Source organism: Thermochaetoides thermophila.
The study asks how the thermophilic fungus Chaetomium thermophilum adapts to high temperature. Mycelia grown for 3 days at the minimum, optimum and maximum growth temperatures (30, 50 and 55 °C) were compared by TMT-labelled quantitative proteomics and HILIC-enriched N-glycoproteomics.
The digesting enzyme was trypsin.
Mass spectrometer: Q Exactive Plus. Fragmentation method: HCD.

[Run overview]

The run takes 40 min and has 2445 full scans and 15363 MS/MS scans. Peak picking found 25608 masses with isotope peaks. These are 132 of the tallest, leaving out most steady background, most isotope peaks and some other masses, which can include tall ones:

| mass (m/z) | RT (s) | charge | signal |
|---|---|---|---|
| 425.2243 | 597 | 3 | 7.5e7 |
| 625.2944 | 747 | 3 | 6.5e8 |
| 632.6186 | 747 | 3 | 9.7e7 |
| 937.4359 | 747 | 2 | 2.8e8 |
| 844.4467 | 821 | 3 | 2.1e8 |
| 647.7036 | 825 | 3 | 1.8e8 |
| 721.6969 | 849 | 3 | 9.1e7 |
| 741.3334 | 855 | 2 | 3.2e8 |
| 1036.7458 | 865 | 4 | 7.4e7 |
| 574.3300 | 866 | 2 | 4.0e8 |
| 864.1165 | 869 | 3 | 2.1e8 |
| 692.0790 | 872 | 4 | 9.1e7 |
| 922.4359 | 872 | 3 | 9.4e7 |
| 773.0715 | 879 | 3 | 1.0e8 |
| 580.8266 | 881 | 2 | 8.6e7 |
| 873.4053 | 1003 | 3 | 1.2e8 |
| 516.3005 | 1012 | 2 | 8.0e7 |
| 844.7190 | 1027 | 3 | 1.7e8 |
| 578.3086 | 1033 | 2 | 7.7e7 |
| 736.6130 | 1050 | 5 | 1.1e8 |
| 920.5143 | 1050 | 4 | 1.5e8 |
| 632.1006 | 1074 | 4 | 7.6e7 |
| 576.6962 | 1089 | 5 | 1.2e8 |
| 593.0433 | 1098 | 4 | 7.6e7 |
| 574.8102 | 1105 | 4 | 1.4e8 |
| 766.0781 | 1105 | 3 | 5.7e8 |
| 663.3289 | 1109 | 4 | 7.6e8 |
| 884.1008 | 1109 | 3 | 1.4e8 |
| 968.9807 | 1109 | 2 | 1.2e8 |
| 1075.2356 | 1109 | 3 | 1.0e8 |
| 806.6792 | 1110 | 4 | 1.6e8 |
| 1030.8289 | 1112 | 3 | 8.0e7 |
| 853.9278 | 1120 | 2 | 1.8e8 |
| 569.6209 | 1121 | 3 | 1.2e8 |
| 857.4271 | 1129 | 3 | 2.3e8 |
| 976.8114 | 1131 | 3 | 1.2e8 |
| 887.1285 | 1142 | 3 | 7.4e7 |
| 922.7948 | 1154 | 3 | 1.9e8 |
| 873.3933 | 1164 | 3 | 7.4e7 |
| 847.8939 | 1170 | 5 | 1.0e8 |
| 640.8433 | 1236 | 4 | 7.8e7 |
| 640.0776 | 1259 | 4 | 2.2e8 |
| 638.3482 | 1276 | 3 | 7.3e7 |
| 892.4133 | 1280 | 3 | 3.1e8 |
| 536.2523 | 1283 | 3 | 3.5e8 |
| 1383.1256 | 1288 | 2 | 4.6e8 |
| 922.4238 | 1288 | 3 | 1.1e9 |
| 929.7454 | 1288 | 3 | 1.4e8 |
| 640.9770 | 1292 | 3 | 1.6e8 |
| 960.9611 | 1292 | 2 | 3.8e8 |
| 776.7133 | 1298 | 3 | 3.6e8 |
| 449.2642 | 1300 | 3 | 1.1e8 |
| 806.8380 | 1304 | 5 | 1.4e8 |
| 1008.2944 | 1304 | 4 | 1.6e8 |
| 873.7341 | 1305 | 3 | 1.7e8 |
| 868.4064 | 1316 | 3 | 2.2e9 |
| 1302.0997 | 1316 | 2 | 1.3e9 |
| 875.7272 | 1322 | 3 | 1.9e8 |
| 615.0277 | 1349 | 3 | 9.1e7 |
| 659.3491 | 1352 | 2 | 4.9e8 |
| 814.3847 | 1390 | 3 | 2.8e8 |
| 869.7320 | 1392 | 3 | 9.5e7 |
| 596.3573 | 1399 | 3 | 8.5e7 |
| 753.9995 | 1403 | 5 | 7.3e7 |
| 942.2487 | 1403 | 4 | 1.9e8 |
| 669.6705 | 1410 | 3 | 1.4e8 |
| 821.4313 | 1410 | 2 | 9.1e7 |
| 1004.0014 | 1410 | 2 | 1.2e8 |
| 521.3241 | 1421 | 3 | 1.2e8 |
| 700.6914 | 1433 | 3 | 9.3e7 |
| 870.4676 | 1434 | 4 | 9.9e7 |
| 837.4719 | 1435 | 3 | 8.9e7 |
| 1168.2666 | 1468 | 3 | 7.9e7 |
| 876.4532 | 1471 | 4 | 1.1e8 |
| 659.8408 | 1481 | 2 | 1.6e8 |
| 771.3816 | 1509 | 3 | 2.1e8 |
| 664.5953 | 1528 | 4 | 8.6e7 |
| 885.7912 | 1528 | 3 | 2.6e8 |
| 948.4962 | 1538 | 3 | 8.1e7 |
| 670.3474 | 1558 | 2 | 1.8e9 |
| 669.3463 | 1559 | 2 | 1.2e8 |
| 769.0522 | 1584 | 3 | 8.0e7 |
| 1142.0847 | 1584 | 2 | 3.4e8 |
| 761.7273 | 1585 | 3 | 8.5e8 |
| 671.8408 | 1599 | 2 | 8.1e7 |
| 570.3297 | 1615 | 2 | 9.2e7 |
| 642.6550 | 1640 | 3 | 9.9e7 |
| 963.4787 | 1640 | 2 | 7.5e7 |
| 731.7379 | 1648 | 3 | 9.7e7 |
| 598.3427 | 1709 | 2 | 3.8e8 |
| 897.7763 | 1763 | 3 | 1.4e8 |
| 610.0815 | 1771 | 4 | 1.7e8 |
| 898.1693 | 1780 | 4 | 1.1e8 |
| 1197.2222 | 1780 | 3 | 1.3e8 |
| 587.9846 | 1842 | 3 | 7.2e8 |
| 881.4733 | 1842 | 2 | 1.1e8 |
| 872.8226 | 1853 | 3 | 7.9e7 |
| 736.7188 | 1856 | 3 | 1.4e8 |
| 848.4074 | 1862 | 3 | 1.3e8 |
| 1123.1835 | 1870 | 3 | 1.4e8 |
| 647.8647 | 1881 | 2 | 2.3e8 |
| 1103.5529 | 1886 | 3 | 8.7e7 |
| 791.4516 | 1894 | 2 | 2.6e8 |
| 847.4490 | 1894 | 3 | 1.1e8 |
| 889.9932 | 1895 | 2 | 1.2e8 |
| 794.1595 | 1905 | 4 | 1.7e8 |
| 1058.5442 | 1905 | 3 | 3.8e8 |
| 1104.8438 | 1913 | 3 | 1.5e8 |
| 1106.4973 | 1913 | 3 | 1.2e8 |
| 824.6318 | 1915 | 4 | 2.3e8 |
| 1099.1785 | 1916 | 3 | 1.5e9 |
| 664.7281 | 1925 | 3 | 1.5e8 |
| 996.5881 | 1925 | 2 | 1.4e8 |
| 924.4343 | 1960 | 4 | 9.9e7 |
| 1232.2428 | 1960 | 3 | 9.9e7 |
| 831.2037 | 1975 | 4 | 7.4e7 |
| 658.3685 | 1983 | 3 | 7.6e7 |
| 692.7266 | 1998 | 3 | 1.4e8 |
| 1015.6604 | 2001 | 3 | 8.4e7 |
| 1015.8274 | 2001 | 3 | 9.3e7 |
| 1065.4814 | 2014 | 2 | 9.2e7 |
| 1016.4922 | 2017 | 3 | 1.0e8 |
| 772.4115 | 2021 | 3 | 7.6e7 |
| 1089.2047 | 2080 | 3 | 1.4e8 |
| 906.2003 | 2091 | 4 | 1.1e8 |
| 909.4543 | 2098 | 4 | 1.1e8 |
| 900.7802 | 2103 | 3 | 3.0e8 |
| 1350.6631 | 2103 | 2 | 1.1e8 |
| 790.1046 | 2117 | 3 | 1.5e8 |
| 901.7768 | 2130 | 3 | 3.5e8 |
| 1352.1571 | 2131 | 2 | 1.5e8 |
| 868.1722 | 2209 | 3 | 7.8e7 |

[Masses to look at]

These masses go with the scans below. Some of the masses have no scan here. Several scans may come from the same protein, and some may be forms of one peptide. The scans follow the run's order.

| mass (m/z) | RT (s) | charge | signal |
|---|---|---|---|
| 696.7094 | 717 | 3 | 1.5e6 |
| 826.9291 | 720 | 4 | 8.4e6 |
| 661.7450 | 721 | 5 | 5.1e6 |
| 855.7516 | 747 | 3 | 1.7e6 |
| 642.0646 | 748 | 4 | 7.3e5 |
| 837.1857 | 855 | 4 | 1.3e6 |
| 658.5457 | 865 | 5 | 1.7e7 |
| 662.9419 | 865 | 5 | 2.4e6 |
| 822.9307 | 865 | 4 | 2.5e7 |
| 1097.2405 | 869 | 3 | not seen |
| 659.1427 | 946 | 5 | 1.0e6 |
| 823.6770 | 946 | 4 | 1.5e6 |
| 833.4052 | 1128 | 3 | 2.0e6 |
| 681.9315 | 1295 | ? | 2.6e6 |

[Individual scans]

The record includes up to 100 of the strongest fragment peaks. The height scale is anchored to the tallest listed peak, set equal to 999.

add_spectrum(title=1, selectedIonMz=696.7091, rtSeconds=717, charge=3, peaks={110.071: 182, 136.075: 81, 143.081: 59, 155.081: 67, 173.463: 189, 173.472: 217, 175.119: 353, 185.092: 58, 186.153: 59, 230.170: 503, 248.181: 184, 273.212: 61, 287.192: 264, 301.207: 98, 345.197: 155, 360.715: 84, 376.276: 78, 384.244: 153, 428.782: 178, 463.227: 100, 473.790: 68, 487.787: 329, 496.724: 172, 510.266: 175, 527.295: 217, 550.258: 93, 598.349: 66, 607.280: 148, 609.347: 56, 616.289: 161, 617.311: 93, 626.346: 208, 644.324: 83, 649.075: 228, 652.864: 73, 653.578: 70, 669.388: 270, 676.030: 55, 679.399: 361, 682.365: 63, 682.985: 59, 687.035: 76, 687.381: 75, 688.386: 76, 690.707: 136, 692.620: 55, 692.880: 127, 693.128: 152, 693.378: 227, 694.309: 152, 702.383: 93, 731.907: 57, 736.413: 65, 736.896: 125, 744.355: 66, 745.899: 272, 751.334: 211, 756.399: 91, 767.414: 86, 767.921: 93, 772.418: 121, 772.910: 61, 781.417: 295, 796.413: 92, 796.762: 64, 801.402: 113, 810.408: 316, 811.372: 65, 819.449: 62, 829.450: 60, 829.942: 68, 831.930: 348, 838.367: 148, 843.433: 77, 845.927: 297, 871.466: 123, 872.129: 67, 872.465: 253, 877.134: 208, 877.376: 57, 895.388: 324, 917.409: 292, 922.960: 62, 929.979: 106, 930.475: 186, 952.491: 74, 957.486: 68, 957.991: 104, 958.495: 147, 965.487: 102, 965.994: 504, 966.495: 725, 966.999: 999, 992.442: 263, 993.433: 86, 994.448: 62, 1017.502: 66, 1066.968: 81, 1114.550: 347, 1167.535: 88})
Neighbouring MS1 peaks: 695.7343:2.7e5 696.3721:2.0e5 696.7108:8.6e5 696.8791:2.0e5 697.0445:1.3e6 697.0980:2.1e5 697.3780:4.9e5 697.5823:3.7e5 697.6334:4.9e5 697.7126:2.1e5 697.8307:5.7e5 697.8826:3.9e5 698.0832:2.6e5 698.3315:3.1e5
Fragment annotation: 175.12 y1; 527.30 y5; 756.40 y8; 843.43 y9; 930.48 y10; 1017.50 y11; 1114.55 y12; 736.41 y13++; 872.47 y17++; 345.20 b1; 617.31 b5; 487.79 b6++; 702.38 b11++; 745.90 b12++; 781.42 b13++; 829.94 b14++; 510.27 y5-NH3; 693.38 b11-H2O++; 736.90 b12-H2O++; 772.42 b13-H2O++; 772.91 b13-NH3++; 690.71 p-H2O+++; 230.17 intact tag
Peptide: [+229.1629]-DSGGAK[+229.1629]PSSSASAPPGTR (0.99)
Source protein: Mediator of RNA polymerase II transcription subunit 12 (CTHT_0013970, G0S1K9, Chaetomium thermophilum)

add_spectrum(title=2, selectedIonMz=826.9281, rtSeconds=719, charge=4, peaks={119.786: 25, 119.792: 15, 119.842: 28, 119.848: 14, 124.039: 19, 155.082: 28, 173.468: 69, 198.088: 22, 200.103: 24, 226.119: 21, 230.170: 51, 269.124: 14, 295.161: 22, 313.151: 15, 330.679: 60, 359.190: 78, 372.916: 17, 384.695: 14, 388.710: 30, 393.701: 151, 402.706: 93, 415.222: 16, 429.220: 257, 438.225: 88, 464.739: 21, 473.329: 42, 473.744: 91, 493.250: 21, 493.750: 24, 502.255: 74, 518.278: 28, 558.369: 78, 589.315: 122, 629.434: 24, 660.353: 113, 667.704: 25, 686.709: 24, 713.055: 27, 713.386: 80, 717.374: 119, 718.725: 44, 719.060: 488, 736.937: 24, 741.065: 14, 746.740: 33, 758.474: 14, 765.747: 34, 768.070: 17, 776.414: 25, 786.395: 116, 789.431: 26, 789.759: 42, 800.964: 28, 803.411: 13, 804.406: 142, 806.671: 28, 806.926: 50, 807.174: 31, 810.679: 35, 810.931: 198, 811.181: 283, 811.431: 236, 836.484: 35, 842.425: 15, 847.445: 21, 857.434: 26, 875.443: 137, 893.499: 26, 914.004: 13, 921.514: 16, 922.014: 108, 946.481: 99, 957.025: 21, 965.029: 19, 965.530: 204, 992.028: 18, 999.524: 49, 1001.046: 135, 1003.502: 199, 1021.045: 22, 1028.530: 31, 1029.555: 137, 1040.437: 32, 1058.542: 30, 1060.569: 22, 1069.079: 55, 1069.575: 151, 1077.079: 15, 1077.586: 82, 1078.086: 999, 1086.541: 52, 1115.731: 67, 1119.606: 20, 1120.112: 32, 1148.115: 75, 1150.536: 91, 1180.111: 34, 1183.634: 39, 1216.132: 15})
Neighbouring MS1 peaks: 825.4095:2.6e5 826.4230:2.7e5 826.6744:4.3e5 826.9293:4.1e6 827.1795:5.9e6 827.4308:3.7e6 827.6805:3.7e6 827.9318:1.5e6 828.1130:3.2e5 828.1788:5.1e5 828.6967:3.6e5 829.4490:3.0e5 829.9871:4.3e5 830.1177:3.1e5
Fragment annotation: 473.33 y2; 629.43 y3; 758.47 y4; 1115.73 y5; 558.37 y5++; 736.94 y8++; 800.96 y9++; 836.48 y10++; 893.50 y11++; 922.01 y12++; 965.53 y13++; 1001.05 y14++; 667.70 y14+++; 1029.56 y15++; 686.71 y15+++; 1078.09 y16++; 719.06 y16+++; 768.07 y17+++; 1180.11 y18++; 518.28 b4; 589.32 b5; 660.35 b6; 717.37 b7; 804.41 b8; 875.44 b9; 946.48 b10; 1003.50 b11; 1150.54 b12; 957.03 y13-NH3++; 1021.05 y15-NH3++; 1069.08 y16-H2O++; 1069.58 y16-NH3++; 1148.12 y18-CH4SO++; 786.40 b8-H2O; 857.43 b9-H2O; 1086.54 b12-CH4SO; 776.41 a8; 847.45 a9; 810.93 p-CH4SO++++; 155.08 internal PG; 200.10 internal AQ; 226.12 internal PGA; 313.15 internal PGAS; 230.17 intact tag; 811.18 p-CH4SO++++ isotope; 811.43 p-CH4SO++++ 2nd isotope
Peptide: [+229.1629]-GGSSAAGSAAGM[+15.9949]PGASGNAQNQDK[+229.1629]ERPK[+229.1629] (0.99)
Source protein: Sm domain-containing protein (CTHT_0011670, G0S0Y4, Chaetomium thermophilum)

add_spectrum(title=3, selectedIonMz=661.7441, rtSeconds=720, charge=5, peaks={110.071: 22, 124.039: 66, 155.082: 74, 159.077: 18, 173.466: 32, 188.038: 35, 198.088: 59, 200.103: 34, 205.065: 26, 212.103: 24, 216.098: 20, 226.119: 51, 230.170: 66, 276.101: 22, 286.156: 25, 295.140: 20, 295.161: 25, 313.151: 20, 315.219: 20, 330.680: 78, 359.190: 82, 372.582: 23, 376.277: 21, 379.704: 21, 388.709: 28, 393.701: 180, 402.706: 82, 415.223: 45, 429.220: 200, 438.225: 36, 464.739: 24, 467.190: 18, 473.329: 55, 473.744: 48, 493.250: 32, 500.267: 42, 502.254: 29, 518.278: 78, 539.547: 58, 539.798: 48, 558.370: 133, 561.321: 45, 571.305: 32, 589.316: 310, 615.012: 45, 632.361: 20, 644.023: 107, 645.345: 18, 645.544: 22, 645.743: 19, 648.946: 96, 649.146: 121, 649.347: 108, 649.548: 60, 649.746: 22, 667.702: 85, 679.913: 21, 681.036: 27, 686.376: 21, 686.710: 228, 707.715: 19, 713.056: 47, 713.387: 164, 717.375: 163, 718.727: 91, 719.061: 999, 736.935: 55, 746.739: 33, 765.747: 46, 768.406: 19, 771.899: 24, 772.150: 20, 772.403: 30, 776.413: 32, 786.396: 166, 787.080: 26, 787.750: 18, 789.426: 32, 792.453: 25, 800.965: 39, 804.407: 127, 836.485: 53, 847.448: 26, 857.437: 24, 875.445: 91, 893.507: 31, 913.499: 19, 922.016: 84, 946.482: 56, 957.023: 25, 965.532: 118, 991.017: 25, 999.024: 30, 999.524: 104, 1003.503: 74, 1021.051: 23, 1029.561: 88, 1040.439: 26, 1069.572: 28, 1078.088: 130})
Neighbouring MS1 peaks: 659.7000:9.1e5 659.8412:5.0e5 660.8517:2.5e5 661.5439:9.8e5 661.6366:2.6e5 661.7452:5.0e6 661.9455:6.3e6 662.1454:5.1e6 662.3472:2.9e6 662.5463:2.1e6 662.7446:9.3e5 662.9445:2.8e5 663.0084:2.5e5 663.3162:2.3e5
Same neutral mass as scan 2, in a different charge state and at about the same time. Shared peaks include that scan's y11++, y12++, y13++, y14+++, y15++, y15+++, y16++ and y16+++.
Fragment annotation: 376.28 y1; 473.33 y2; 315.22 y3++; 558.37 y5++; 372.58 y5+++; 679.91 y7++; 736.94 y8++; 800.97 y9++; 836.49 y10++; 893.51 y11++; 922.02 y12++; 615.01 y12+++; 965.53 y13++; 644.02 y13+++; 667.70 y14+++; 1029.56 y15++; 686.71 y15+++; 1078.09 y16++; 719.06 y16+++; 787.08 y18+++; 518.28 b4; 589.32 b5; 717.38 b7; 804.41 b8; 875.45 b9; 946.48 b10; 1003.50 b11; 792.45 y9-NH3++; 913.50 y12-NH3++; 957.02 y13-NH3++; 1021.05 y15-NH3++; 1069.57 y16-NH3++; 500.27 b4-H2O; 571.31 b5-H2O; 786.40 b8-H2O; 857.44 b9-H2O; 561.32 a5; 776.41 a8; 847.45 a9; 648.95 p-CH4SO^5; 155.08 internal PG; 159.08 internal SA; 198.09 internal AGS-H2O; 200.10 internal AQ; 205.07 internal GM[+15.9949]; 216.10 internal AGS; 226.12 internal PGA; 276.10 internal AGM[+15.9949]; 313.15 internal PGAS; 230.17 intact tag; 649.15 p-CH4SO^5 isotope; 649.35 p-CH4SO^5 2nd isotope; 649.55 p-CH4SO^5 3rd isotope
Peptide: [+229.1629]-GGSSAAGSAAGM[+15.9949]PGASGNAQNQDK[+229.1629]ERPK[+229.1629] (0.99)
Source protein: Sm domain-containing protein (CTHT_0011670, G0S0Y4, Chaetomium thermophilum)

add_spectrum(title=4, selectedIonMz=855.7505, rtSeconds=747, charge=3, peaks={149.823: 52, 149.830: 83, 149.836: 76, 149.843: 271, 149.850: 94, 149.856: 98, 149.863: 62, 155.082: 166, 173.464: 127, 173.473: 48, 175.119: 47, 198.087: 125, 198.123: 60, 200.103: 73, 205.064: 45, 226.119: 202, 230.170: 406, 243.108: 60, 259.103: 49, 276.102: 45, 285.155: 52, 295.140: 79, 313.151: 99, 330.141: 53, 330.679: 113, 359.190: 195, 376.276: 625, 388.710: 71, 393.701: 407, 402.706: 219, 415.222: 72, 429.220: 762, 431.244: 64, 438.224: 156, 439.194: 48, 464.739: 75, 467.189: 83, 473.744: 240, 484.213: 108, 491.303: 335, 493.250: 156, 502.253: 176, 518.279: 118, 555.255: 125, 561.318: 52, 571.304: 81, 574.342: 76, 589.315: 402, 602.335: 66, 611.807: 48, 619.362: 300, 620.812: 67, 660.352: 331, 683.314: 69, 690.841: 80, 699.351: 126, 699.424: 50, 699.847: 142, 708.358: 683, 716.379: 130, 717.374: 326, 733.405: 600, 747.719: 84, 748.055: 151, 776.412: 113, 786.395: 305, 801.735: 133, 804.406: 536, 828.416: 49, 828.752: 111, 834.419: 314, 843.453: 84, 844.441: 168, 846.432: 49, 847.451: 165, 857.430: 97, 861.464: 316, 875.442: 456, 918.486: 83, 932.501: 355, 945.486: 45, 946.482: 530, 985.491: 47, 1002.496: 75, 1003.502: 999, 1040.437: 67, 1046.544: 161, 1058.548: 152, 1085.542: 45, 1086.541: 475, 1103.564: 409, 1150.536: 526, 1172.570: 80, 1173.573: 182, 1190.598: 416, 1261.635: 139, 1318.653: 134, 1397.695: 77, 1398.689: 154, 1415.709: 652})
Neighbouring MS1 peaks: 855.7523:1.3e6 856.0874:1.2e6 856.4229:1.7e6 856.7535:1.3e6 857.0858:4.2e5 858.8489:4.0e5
Against scan 2, the neutral mass is about 739.45 Da lighter. Shared peaks include scan 2's b5, b6, b7, b8, b9, b10, b11 and b12. Moved by the same mass, divided by the ion's charge: that scan's y5 to 376.28 (y1 here), y16++ to 708.36 (y12++ here).
Fragment annotation: 376.28 y1; 491.30 y2; 619.36 y3; 733.41 y4; 861.46 y5; 932.50 y6; 1046.54 y7; 1103.56 y8; 1190.60 y9; 1261.64 y10; 1318.65 y11; 1415.71 y12; 708.36 y12++; 431.24 b3; 518.28 b4; 589.32 b5; 660.35 b6; 717.37 b7; 804.41 b8; 875.44 b9; 946.48 b10; 1003.50 b11; 1150.54 b12; 602.34 y3-NH3; 716.38 y4-NH3; 843.45 y5-H2O; 844.44 y5-NH3; 1086.54 y8-NH3; 1173.57 y9-NH3; 1397.70 y12-H2O; 1398.69 y12-NH3; 699.85 y12-NH3++; 571.30 b5-H2O; 786.40 b8-H2O; 857.43 b9-H2O; 985.49 b11-H2O; 561.32 a5; 776.41 a8; 847.45 a9; 918.49 a10; 834.42 p-CH4SO+++; 155.08 internal PG; 200.10 internal AQ; 205.06 internal GM[+15.9949]; 226.12 internal PGA; 243.11 internal QN; 259.10 internal SGN; 276.10 internal AGM[+15.9949]; 313.15 internal PGAS; 330.14 internal ASGN; 484.21 internal PGASGN; 230.17 intact tag
Peptide: [+229.1629]-GGSSAAGSAAGM[+15.9949]PGASGNAQNQDK[+229.1629] (0.99)
Source protein: Sm domain-containing protein (CTHT_0011670, G0S0Y4, Chaetomium thermophilum)

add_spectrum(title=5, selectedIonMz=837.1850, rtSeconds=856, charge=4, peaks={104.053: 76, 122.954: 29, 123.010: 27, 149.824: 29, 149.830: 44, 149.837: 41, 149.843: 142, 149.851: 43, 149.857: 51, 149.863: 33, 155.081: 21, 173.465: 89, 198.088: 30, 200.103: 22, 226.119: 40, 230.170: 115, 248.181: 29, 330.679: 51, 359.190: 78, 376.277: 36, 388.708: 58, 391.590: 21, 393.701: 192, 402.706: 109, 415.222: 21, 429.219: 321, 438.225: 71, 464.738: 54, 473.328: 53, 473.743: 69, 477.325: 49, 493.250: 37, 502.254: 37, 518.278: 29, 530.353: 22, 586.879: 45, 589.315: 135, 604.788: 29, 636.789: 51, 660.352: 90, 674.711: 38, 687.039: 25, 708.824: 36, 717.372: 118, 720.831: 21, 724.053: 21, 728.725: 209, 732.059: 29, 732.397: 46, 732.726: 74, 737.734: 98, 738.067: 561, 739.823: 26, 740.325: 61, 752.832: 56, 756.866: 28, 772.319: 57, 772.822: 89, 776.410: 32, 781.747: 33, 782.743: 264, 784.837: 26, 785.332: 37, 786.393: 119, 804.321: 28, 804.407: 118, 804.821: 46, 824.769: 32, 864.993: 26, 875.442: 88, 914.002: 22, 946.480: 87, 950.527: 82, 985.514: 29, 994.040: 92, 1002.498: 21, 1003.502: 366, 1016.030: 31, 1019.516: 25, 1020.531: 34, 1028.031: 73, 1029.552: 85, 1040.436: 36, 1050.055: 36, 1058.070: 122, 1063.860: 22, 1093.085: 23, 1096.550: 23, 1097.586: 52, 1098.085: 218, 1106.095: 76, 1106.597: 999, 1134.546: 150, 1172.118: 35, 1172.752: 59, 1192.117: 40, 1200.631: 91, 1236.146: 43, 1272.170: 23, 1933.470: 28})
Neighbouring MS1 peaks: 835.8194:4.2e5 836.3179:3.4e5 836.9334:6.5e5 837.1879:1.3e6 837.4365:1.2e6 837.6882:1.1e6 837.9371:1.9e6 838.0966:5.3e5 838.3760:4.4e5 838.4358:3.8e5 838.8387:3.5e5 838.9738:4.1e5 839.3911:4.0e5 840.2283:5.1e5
Against scan 3, the neutral mass is about 41.03 Da heavier. Shared peaks include scan 3's b5, b7, b8, b9, b10, b11, y1 and y2.
Fragment annotation: 376.28 y1; 473.33 y2; 1172.75 y5; 586.88 y5++; 391.59 y5+++; 864.99 y10++; 950.53 y12++; 994.04 y13++; 1029.55 y14++; 1058.07 y15++; 1106.60 y16++; 738.07 y16+++; 1172.12 y17++; 781.75 y17+++; 1200.63 y18++; 1236.15 y19++; 518.28 b4; 589.32 b5; 660.35 b6; 717.37 b7; 804.41 b8; 875.44 b9; 946.48 b10; 1003.50 b11; 1134.55 b12; 1097.59 y16-H2O++; 1098.09 y16-NH3++; 1192.12 y18-NH3++; 786.39 b8-H2O; 776.41 a8; 155.08 internal PG; 200.10 internal AQ; 226.12 internal PGA; 104.05 imm. M; 230.17 intact tag
Peptide: [+229.1629]-GGSSAAGSAAGMPGASGNAQNQDK[+229.1629]E[+57.0215]RPK[+229.1629] (0.70)
Source protein: Sm domain-containing protein (CTHT_0011670, G0S0Y4, Chaetomium thermophilum), if the peptide is right

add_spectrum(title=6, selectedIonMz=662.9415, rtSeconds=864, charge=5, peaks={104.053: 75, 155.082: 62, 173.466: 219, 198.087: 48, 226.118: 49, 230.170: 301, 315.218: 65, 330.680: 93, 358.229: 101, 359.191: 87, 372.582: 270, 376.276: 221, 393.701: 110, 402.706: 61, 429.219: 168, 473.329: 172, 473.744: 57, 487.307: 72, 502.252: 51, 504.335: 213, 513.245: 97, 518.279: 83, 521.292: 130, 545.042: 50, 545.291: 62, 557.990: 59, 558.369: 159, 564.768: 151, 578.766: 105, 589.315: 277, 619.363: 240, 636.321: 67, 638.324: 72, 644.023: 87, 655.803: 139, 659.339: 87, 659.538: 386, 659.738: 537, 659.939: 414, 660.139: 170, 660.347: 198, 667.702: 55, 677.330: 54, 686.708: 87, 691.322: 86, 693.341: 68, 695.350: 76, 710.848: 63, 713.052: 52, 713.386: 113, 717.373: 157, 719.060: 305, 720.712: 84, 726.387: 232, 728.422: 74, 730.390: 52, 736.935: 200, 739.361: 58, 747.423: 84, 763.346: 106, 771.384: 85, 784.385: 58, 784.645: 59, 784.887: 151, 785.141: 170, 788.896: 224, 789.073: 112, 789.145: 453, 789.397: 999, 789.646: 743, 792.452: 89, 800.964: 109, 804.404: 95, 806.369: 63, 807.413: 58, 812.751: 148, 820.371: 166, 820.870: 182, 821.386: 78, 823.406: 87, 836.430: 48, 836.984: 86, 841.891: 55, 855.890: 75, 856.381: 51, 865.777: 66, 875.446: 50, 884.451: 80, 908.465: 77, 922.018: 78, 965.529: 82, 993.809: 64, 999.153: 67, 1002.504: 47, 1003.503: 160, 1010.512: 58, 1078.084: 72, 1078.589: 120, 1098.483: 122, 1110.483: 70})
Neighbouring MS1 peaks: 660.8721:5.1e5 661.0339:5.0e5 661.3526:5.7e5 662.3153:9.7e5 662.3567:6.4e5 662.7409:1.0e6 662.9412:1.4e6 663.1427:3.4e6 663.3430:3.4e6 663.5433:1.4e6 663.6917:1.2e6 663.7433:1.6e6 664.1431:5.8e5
Fragment annotation: -
Peptide: no confident match

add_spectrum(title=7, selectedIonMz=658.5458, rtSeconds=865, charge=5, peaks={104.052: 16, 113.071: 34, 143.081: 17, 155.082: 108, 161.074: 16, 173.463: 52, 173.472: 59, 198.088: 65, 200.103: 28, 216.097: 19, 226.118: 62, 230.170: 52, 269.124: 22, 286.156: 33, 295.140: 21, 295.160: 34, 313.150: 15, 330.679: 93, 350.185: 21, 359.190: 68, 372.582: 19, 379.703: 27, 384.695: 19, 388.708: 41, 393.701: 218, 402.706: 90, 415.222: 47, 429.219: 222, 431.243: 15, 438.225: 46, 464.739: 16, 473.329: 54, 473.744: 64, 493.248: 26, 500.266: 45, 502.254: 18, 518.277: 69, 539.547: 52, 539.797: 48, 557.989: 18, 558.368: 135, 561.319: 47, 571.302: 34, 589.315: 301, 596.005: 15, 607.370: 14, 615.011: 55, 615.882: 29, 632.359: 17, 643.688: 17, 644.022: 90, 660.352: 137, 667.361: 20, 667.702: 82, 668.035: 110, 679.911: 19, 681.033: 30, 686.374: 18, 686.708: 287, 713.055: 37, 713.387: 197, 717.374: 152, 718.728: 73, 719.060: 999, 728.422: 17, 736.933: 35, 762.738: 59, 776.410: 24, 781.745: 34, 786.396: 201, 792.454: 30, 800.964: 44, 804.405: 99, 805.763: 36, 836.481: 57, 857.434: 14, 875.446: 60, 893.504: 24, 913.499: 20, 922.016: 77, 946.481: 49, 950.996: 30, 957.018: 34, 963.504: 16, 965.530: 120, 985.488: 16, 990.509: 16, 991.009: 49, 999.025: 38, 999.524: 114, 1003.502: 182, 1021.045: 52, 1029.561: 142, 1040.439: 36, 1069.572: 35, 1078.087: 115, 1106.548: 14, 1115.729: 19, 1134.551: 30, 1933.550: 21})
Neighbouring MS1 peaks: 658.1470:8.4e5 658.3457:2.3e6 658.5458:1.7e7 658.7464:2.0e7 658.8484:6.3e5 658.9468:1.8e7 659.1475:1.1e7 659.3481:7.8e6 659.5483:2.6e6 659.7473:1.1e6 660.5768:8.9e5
Compared with scan 2, this peptide measures about 15.99 Da lighter. The peaks in common include scan 2's y11++, y12++, y13++, y14+++, y15++, y15+++, y16++ and y16+++. Moved by the same mass, divided by the ion's charge: that scan's b12 to 1134.55, y17+++ to 762.74.
Fragment annotation: 473.33 y2; 1115.73 y5; 558.37 y5++; 372.58 y5+++; 615.88 y6++; 679.91 y7++; 736.93 y8++; 800.96 y9++; 836.48 y10++; 557.99 y10+++; 893.50 y11++; 596.01 y11+++; 922.02 y12++; 615.01 y12+++; 965.53 y13++; 644.02 y13+++; 667.70 y14+++; 1029.56 y15++; 686.71 y15+++; 1078.09 y16++; 719.06 y16+++; 762.74 y17+++; 781.75 y18+++; 431.24 b3; 518.28 b4; 589.32 b5; 660.35 b6; 717.37 b7; 804.41 b8; 875.45 b9; 946.48 b10; 1003.50 b11; 1134.55 b12; 607.37 y6-NH3++; 728.42 y8-NH3++; 792.45 y9-NH3++; 913.50 y12-NH3++; 957.02 y13-NH3++; 1021.05 y15-NH3++; 1069.57 y16-NH3++; 500.27 b4-H2O; 571.30 b5-H2O; 786.40 b8-H2O; 857.43 b9-H2O; 985.49 b11-H2O; 561.32 a5; 632.36 a6; 776.41 a8; 1106.55 a12; 143.08 internal AA; 155.08 internal PG; 198.09 internal AGS-H2O; 200.10 internal AQ; 216.10 internal AGS; 226.12 internal PGA; 313.15 internal PGAS; 104.05 imm. M; 230.17 intact tag; 668.04 y14+++ isotope
Peptide: [+229.1629]-GGSSAAGSAAGMPGASGNAQNQDK[+229.1629]ERPK[+229.1629] (0.99)
Source protein: Sm domain-containing protein (CTHT_0011670, G0S0Y4, Chaetomium thermophilum)

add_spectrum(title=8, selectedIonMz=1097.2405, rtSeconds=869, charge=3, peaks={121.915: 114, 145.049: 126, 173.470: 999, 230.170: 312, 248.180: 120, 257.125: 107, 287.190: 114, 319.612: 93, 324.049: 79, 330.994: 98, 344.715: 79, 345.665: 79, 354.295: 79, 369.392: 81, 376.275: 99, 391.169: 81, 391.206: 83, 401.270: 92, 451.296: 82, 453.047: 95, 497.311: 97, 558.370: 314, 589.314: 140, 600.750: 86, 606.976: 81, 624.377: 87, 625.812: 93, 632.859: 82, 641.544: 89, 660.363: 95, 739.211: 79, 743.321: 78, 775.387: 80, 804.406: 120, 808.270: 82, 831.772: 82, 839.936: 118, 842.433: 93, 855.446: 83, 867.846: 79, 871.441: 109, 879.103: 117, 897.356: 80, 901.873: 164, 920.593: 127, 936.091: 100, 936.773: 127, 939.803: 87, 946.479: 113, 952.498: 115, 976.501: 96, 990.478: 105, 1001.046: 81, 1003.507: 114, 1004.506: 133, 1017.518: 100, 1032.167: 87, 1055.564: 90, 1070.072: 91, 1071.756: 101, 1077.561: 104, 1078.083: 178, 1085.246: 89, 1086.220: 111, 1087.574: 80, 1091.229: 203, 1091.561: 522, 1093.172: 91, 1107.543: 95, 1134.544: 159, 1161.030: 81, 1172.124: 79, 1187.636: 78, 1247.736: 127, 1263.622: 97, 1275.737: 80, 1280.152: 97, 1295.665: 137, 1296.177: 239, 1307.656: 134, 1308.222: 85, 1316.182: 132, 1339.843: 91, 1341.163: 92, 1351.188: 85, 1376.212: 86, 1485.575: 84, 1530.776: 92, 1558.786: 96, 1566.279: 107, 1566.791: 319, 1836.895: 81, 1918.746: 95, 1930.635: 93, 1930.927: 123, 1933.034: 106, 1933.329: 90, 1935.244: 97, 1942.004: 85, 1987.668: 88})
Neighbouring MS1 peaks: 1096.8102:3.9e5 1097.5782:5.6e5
Fragment annotation: 376.28 y1; 558.37 y5++; 1001.05 y14++; 1078.08 y16++; 1172.12 y18++; 287.19 b1; 589.31 b5; 804.41 b8; 946.48 b10; 1003.51 b11; 1134.54 b12; 1091.23 p-NH3+++; 230.17 intact tag; 1004.51 b11 isotope; 1091.56 p-NH3+++ isotope
Peptide: [+229.1629]-GGSSAAGSAAGMPGASGNAQNQDK[+229.1629]ERPK[+229.1629] at M+1 (0.90)
Source protein: Sm domain-containing protein (CTHT_0011670, G0S0Y4, Chaetomium thermophilum)

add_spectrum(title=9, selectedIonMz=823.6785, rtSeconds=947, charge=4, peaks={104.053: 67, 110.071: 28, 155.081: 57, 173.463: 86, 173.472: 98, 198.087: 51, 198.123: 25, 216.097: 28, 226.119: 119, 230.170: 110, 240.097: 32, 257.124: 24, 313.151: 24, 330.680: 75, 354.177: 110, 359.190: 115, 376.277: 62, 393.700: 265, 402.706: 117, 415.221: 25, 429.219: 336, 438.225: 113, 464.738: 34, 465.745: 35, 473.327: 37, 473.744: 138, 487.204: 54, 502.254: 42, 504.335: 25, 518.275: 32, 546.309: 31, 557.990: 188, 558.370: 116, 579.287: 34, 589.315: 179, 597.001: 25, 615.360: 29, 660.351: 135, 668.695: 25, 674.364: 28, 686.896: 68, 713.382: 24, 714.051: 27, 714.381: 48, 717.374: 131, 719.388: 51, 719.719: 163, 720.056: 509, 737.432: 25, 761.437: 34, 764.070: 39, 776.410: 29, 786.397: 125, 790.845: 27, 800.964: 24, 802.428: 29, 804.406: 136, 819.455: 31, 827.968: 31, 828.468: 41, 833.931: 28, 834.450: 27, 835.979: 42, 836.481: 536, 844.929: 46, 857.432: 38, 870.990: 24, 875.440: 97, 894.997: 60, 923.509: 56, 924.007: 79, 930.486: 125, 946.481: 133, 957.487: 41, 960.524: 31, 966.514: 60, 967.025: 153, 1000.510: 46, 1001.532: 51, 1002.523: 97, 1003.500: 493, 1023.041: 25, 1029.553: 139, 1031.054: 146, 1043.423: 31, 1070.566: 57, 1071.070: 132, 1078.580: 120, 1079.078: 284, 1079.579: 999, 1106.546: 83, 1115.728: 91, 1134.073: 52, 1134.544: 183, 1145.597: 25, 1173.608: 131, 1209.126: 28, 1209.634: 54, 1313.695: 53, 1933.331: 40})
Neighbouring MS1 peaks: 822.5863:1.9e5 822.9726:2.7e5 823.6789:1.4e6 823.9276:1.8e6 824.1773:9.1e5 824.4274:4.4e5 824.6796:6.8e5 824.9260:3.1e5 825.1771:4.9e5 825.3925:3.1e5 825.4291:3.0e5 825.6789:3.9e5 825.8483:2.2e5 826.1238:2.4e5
Fragment annotation: 376.28 y1; 473.33 y2; 1115.73 y5; 558.37 y5++; 800.96 y9++; 836.48 y10++; 557.99 y10+++; 1001.53 y14++; 1078.58 y16++; 719.39 y16+++; 518.28 b4; 589.32 b5; 660.35 b6; 717.37 b7; 804.41 b8; 875.44 b9; 946.48 b10; 1003.50 b11; 1134.54 b12; 827.97 y10-NH3++; 786.40 b8-H2O; 857.43 b9-H2O; 776.41 a8; 1106.55 a12; 198.09 internal AGS-H2O; 216.10 internal AGS; 226.12 internal PGA; 313.15 internal PGAS; 104.05 imm. M; 230.17 intact tag; 719.72 y16+++ isotope; 720.06 y16+++ 2nd isotope; 828.47 y10-NH3++ isotope; 1079.08 y16++ isotope; 1079.58 y16++ 2nd isotope
Peptide: [+229.1629]-GGSSAAGSAAGMPGASGN[+0.9840]AQNQDK[+229.1629]ERPK[+229.1629] at M+2 (0.85)
Source protein: Sm domain-containing protein (CTHT_0011670, G0S0Y4, Chaetomium thermophilum)

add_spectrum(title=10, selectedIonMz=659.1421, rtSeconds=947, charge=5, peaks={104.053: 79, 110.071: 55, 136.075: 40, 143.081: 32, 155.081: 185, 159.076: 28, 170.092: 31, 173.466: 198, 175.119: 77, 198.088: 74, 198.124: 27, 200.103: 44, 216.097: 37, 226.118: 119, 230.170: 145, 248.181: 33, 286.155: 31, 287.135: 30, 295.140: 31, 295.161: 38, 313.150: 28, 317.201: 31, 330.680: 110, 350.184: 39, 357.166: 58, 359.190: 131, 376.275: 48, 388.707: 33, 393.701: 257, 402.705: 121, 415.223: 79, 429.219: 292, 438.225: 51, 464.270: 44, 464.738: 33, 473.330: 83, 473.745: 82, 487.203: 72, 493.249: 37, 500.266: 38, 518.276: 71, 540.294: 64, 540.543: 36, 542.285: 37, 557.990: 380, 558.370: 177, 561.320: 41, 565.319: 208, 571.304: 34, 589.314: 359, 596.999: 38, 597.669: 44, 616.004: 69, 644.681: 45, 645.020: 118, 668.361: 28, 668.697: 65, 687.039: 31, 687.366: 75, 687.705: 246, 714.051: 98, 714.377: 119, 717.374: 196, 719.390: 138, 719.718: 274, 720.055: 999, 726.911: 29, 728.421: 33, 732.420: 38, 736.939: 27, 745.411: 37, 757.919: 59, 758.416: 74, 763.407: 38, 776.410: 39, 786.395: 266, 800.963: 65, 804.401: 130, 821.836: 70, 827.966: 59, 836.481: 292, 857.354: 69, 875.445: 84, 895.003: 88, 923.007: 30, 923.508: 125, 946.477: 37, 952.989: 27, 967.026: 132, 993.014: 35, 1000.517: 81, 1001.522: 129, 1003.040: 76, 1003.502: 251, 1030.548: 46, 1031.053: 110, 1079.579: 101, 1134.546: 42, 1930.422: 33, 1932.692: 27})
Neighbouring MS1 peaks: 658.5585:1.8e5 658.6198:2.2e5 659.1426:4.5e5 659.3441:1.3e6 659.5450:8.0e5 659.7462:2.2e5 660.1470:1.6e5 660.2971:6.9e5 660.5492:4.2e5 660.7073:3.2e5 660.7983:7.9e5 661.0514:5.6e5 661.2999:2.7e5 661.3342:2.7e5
Fragment annotation: 376.28 y1; 473.33 y2; 558.37 y5++; 736.94 y8++; 800.96 y9++; 836.48 y10++; 557.99 y10+++; 687.04 y15+++; 719.39 y16+++; 518.28 b4; 589.31 b5; 717.37 b7; 804.40 b8; 875.45 b9; 946.48 b10; 1003.50 b11; 1134.55 b12; 728.42 y8-NH3++; 827.97 y10-NH3++; 993.01 y14-NH3++; 500.27 b4-H2O; 571.30 b5-H2O; 786.40 b8-H2O; 561.32 a5; 776.41 a8; 198.09 internal AGS-H2O; 200.10 internal AAG; 216.10 internal AGS; 226.12 internal PGA; 287.14 internal SAAG; 313.15 internal PGAS; 104.05 imm. M; 230.17 intact tag; 719.72 y16+++ isotope; 720.06 y16+++ 2nd isotope
Peptide: [+229.1629]-GGSSAAGSAAGMPGASGN[+0.9840]AQNQDK[+229.1629]ERPK[+229.1629] at M+2 (0.75); or [+229.1629]-GGSSAAGSAAGMPGASGNAQNQDK[+229.1629]ERPK[+229.1629] at M+3 (0.15)
The extra dalton could be deamidation or an isotope peak.
Source protein: Sm domain-containing protein (CTHT_0011670, G0S0Y4, Chaetomium thermophilum)

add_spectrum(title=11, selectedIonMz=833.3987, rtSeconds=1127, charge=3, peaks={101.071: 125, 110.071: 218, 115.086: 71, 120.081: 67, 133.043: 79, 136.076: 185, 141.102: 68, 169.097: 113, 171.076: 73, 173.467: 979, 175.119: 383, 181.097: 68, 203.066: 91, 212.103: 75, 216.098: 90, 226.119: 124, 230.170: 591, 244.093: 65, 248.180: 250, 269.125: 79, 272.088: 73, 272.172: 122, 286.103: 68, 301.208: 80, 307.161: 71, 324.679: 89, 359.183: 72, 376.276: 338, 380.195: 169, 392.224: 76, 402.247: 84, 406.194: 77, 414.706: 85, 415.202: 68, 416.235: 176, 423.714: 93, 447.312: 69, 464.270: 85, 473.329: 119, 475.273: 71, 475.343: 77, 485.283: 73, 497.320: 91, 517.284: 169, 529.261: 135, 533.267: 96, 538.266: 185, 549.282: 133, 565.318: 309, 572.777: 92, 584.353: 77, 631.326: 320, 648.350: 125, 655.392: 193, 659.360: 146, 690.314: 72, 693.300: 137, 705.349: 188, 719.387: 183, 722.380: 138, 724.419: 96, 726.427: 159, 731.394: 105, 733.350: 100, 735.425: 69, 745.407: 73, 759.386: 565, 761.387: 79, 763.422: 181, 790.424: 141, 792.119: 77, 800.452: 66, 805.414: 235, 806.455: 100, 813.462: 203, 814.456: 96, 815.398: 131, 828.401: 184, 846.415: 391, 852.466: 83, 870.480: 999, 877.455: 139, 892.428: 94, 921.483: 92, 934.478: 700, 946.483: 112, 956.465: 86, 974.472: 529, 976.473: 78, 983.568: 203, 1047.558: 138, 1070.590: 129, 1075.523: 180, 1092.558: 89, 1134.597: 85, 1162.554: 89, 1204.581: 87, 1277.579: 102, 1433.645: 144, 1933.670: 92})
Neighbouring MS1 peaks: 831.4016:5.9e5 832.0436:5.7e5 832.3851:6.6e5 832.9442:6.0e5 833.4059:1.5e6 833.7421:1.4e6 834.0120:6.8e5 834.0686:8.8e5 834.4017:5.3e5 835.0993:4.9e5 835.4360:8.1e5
Fragment annotation: 175.12 y1; 402.25 y3; 549.28 y4; 648.35 y5; 324.68 y5++; 719.39 y6; 790.42 y7; 877.46 y8; 934.48 y9; 1047.56 y10; 1134.60 y11; 301.21 b1; 416.24 b2; 517.28 b3; 631.33 b4; 759.39 b5; 846.42 b6; 974.47 b7; 1075.52 b8; 1162.55 b9; 1277.58 b10; 485.28 y4-CH4SO; 584.35 y5-CH4SO; 655.39 y6-CH4SO; 726.43 y7-CH4SO; 813.46 y8-CH4SO; 870.48 y9-CH4SO; 983.57 y10-CH4SO; 1070.59 y11-CH4SO; 828.40 b6-H2O; 956.47 b7-H2O; 1433.65 b12-H2O; 946.48 a7; 216.10 internal GSA; 101.07 imm. Q; 230.17 intact tag
Peptide: [+229.1629]-ADTNQSQTSDSSIGSAAVM[+15.9949]VQR (0.90)
Source protein: Autophagy-related protein 29 (CTHT_0012420, G0S157, Chaetomium thermophilum)

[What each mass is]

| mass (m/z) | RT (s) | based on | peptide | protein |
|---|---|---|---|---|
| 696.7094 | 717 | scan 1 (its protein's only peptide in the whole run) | [+229.1629]-DSGGAK[+229.1629]PSSSASAPPGTR | Mediator of RNA polymerase II transcription subunit 12 (G0S1K9) (rests on one peptide) |
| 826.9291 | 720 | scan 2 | [+229.1629]-GGSSAAGSAAGM[+15.9949]PGASGNAQNQDK[+229.1629]ERPK[+229.1629] | Sm domain-containing protein (G0S0Y4) |
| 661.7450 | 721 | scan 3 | [+229.1629]-GGSSAAGSAAGM[+15.9949]PGASGNAQNQDK[+229.1629]ERPK[+229.1629] | Sm domain-containing protein (G0S0Y4) |
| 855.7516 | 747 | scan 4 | [+229.1629]-GGSSAAGSAAGM[+15.9949]PGASGNAQNQDK[+229.1629] | Sm domain-containing protein (G0S0Y4) |
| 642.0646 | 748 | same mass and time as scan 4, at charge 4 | [+229.1629]-GGSSAAGSAAGM[+15.9949]PGASGNAQNQDK[+229.1629] | Sm domain-containing protein (G0S0Y4) |
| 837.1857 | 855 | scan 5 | [+229.1629]-GGSSAAGSAAGMPGASGNAQNQDK[+229.1629]E[+57.0215]RPK[+229.1629] (uncertain) | Sm domain-containing protein (G0S0Y4), if the peptide is right |
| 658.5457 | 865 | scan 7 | [+229.1629]-GGSSAAGSAAGMPGASGNAQNQDK[+229.1629]ERPK[+229.1629] | Sm domain-containing protein (G0S0Y4) |
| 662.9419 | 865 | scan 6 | unknown | - |
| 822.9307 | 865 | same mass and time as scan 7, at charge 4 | [+229.1629]-GGSSAAGSAAGMPGASGNAQNQDK[+229.1629]ERPK[+229.1629] | Sm domain-containing protein (G0S0Y4) |
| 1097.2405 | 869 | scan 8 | [+229.1629]-GGSSAAGSAAGMPGASGNAQNQDK[+229.1629]ERPK[+229.1629] at M+1 | Sm domain-containing protein (G0S0Y4) |
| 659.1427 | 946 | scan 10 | [+229.1629]-GGSSAAGSAAGMPGASGN[+0.9840]AQNQDK[+229.1629]ERPK[+229.1629] at M+2 (uncertain) | Sm domain-containing protein (G0S0Y4) |
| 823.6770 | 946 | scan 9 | [+229.1629]-GGSSAAGSAAGMPGASGN[+0.9840]AQNQDK[+229.1629]ERPK[+229.1629] at M+2 | Sm domain-containing protein (G0S0Y4) |
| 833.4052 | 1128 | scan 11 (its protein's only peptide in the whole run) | [+229.1629]-ADTNQSQTSDSSIGSAAVM[+15.9949]VQR | Autophagy-related protein 29 (G0S157) (rests on one peptide) |
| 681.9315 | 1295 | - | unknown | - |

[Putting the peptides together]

- Scans 2, 3, 4, 7, 8, 9 and 10: 2 peptides of Sm domain-containing protein (CTHT_0011670, G0S0Y4, Chaetomium thermophilum). These scans cover residues 31-58 of its 148 residues. Scan 5 may belong here too.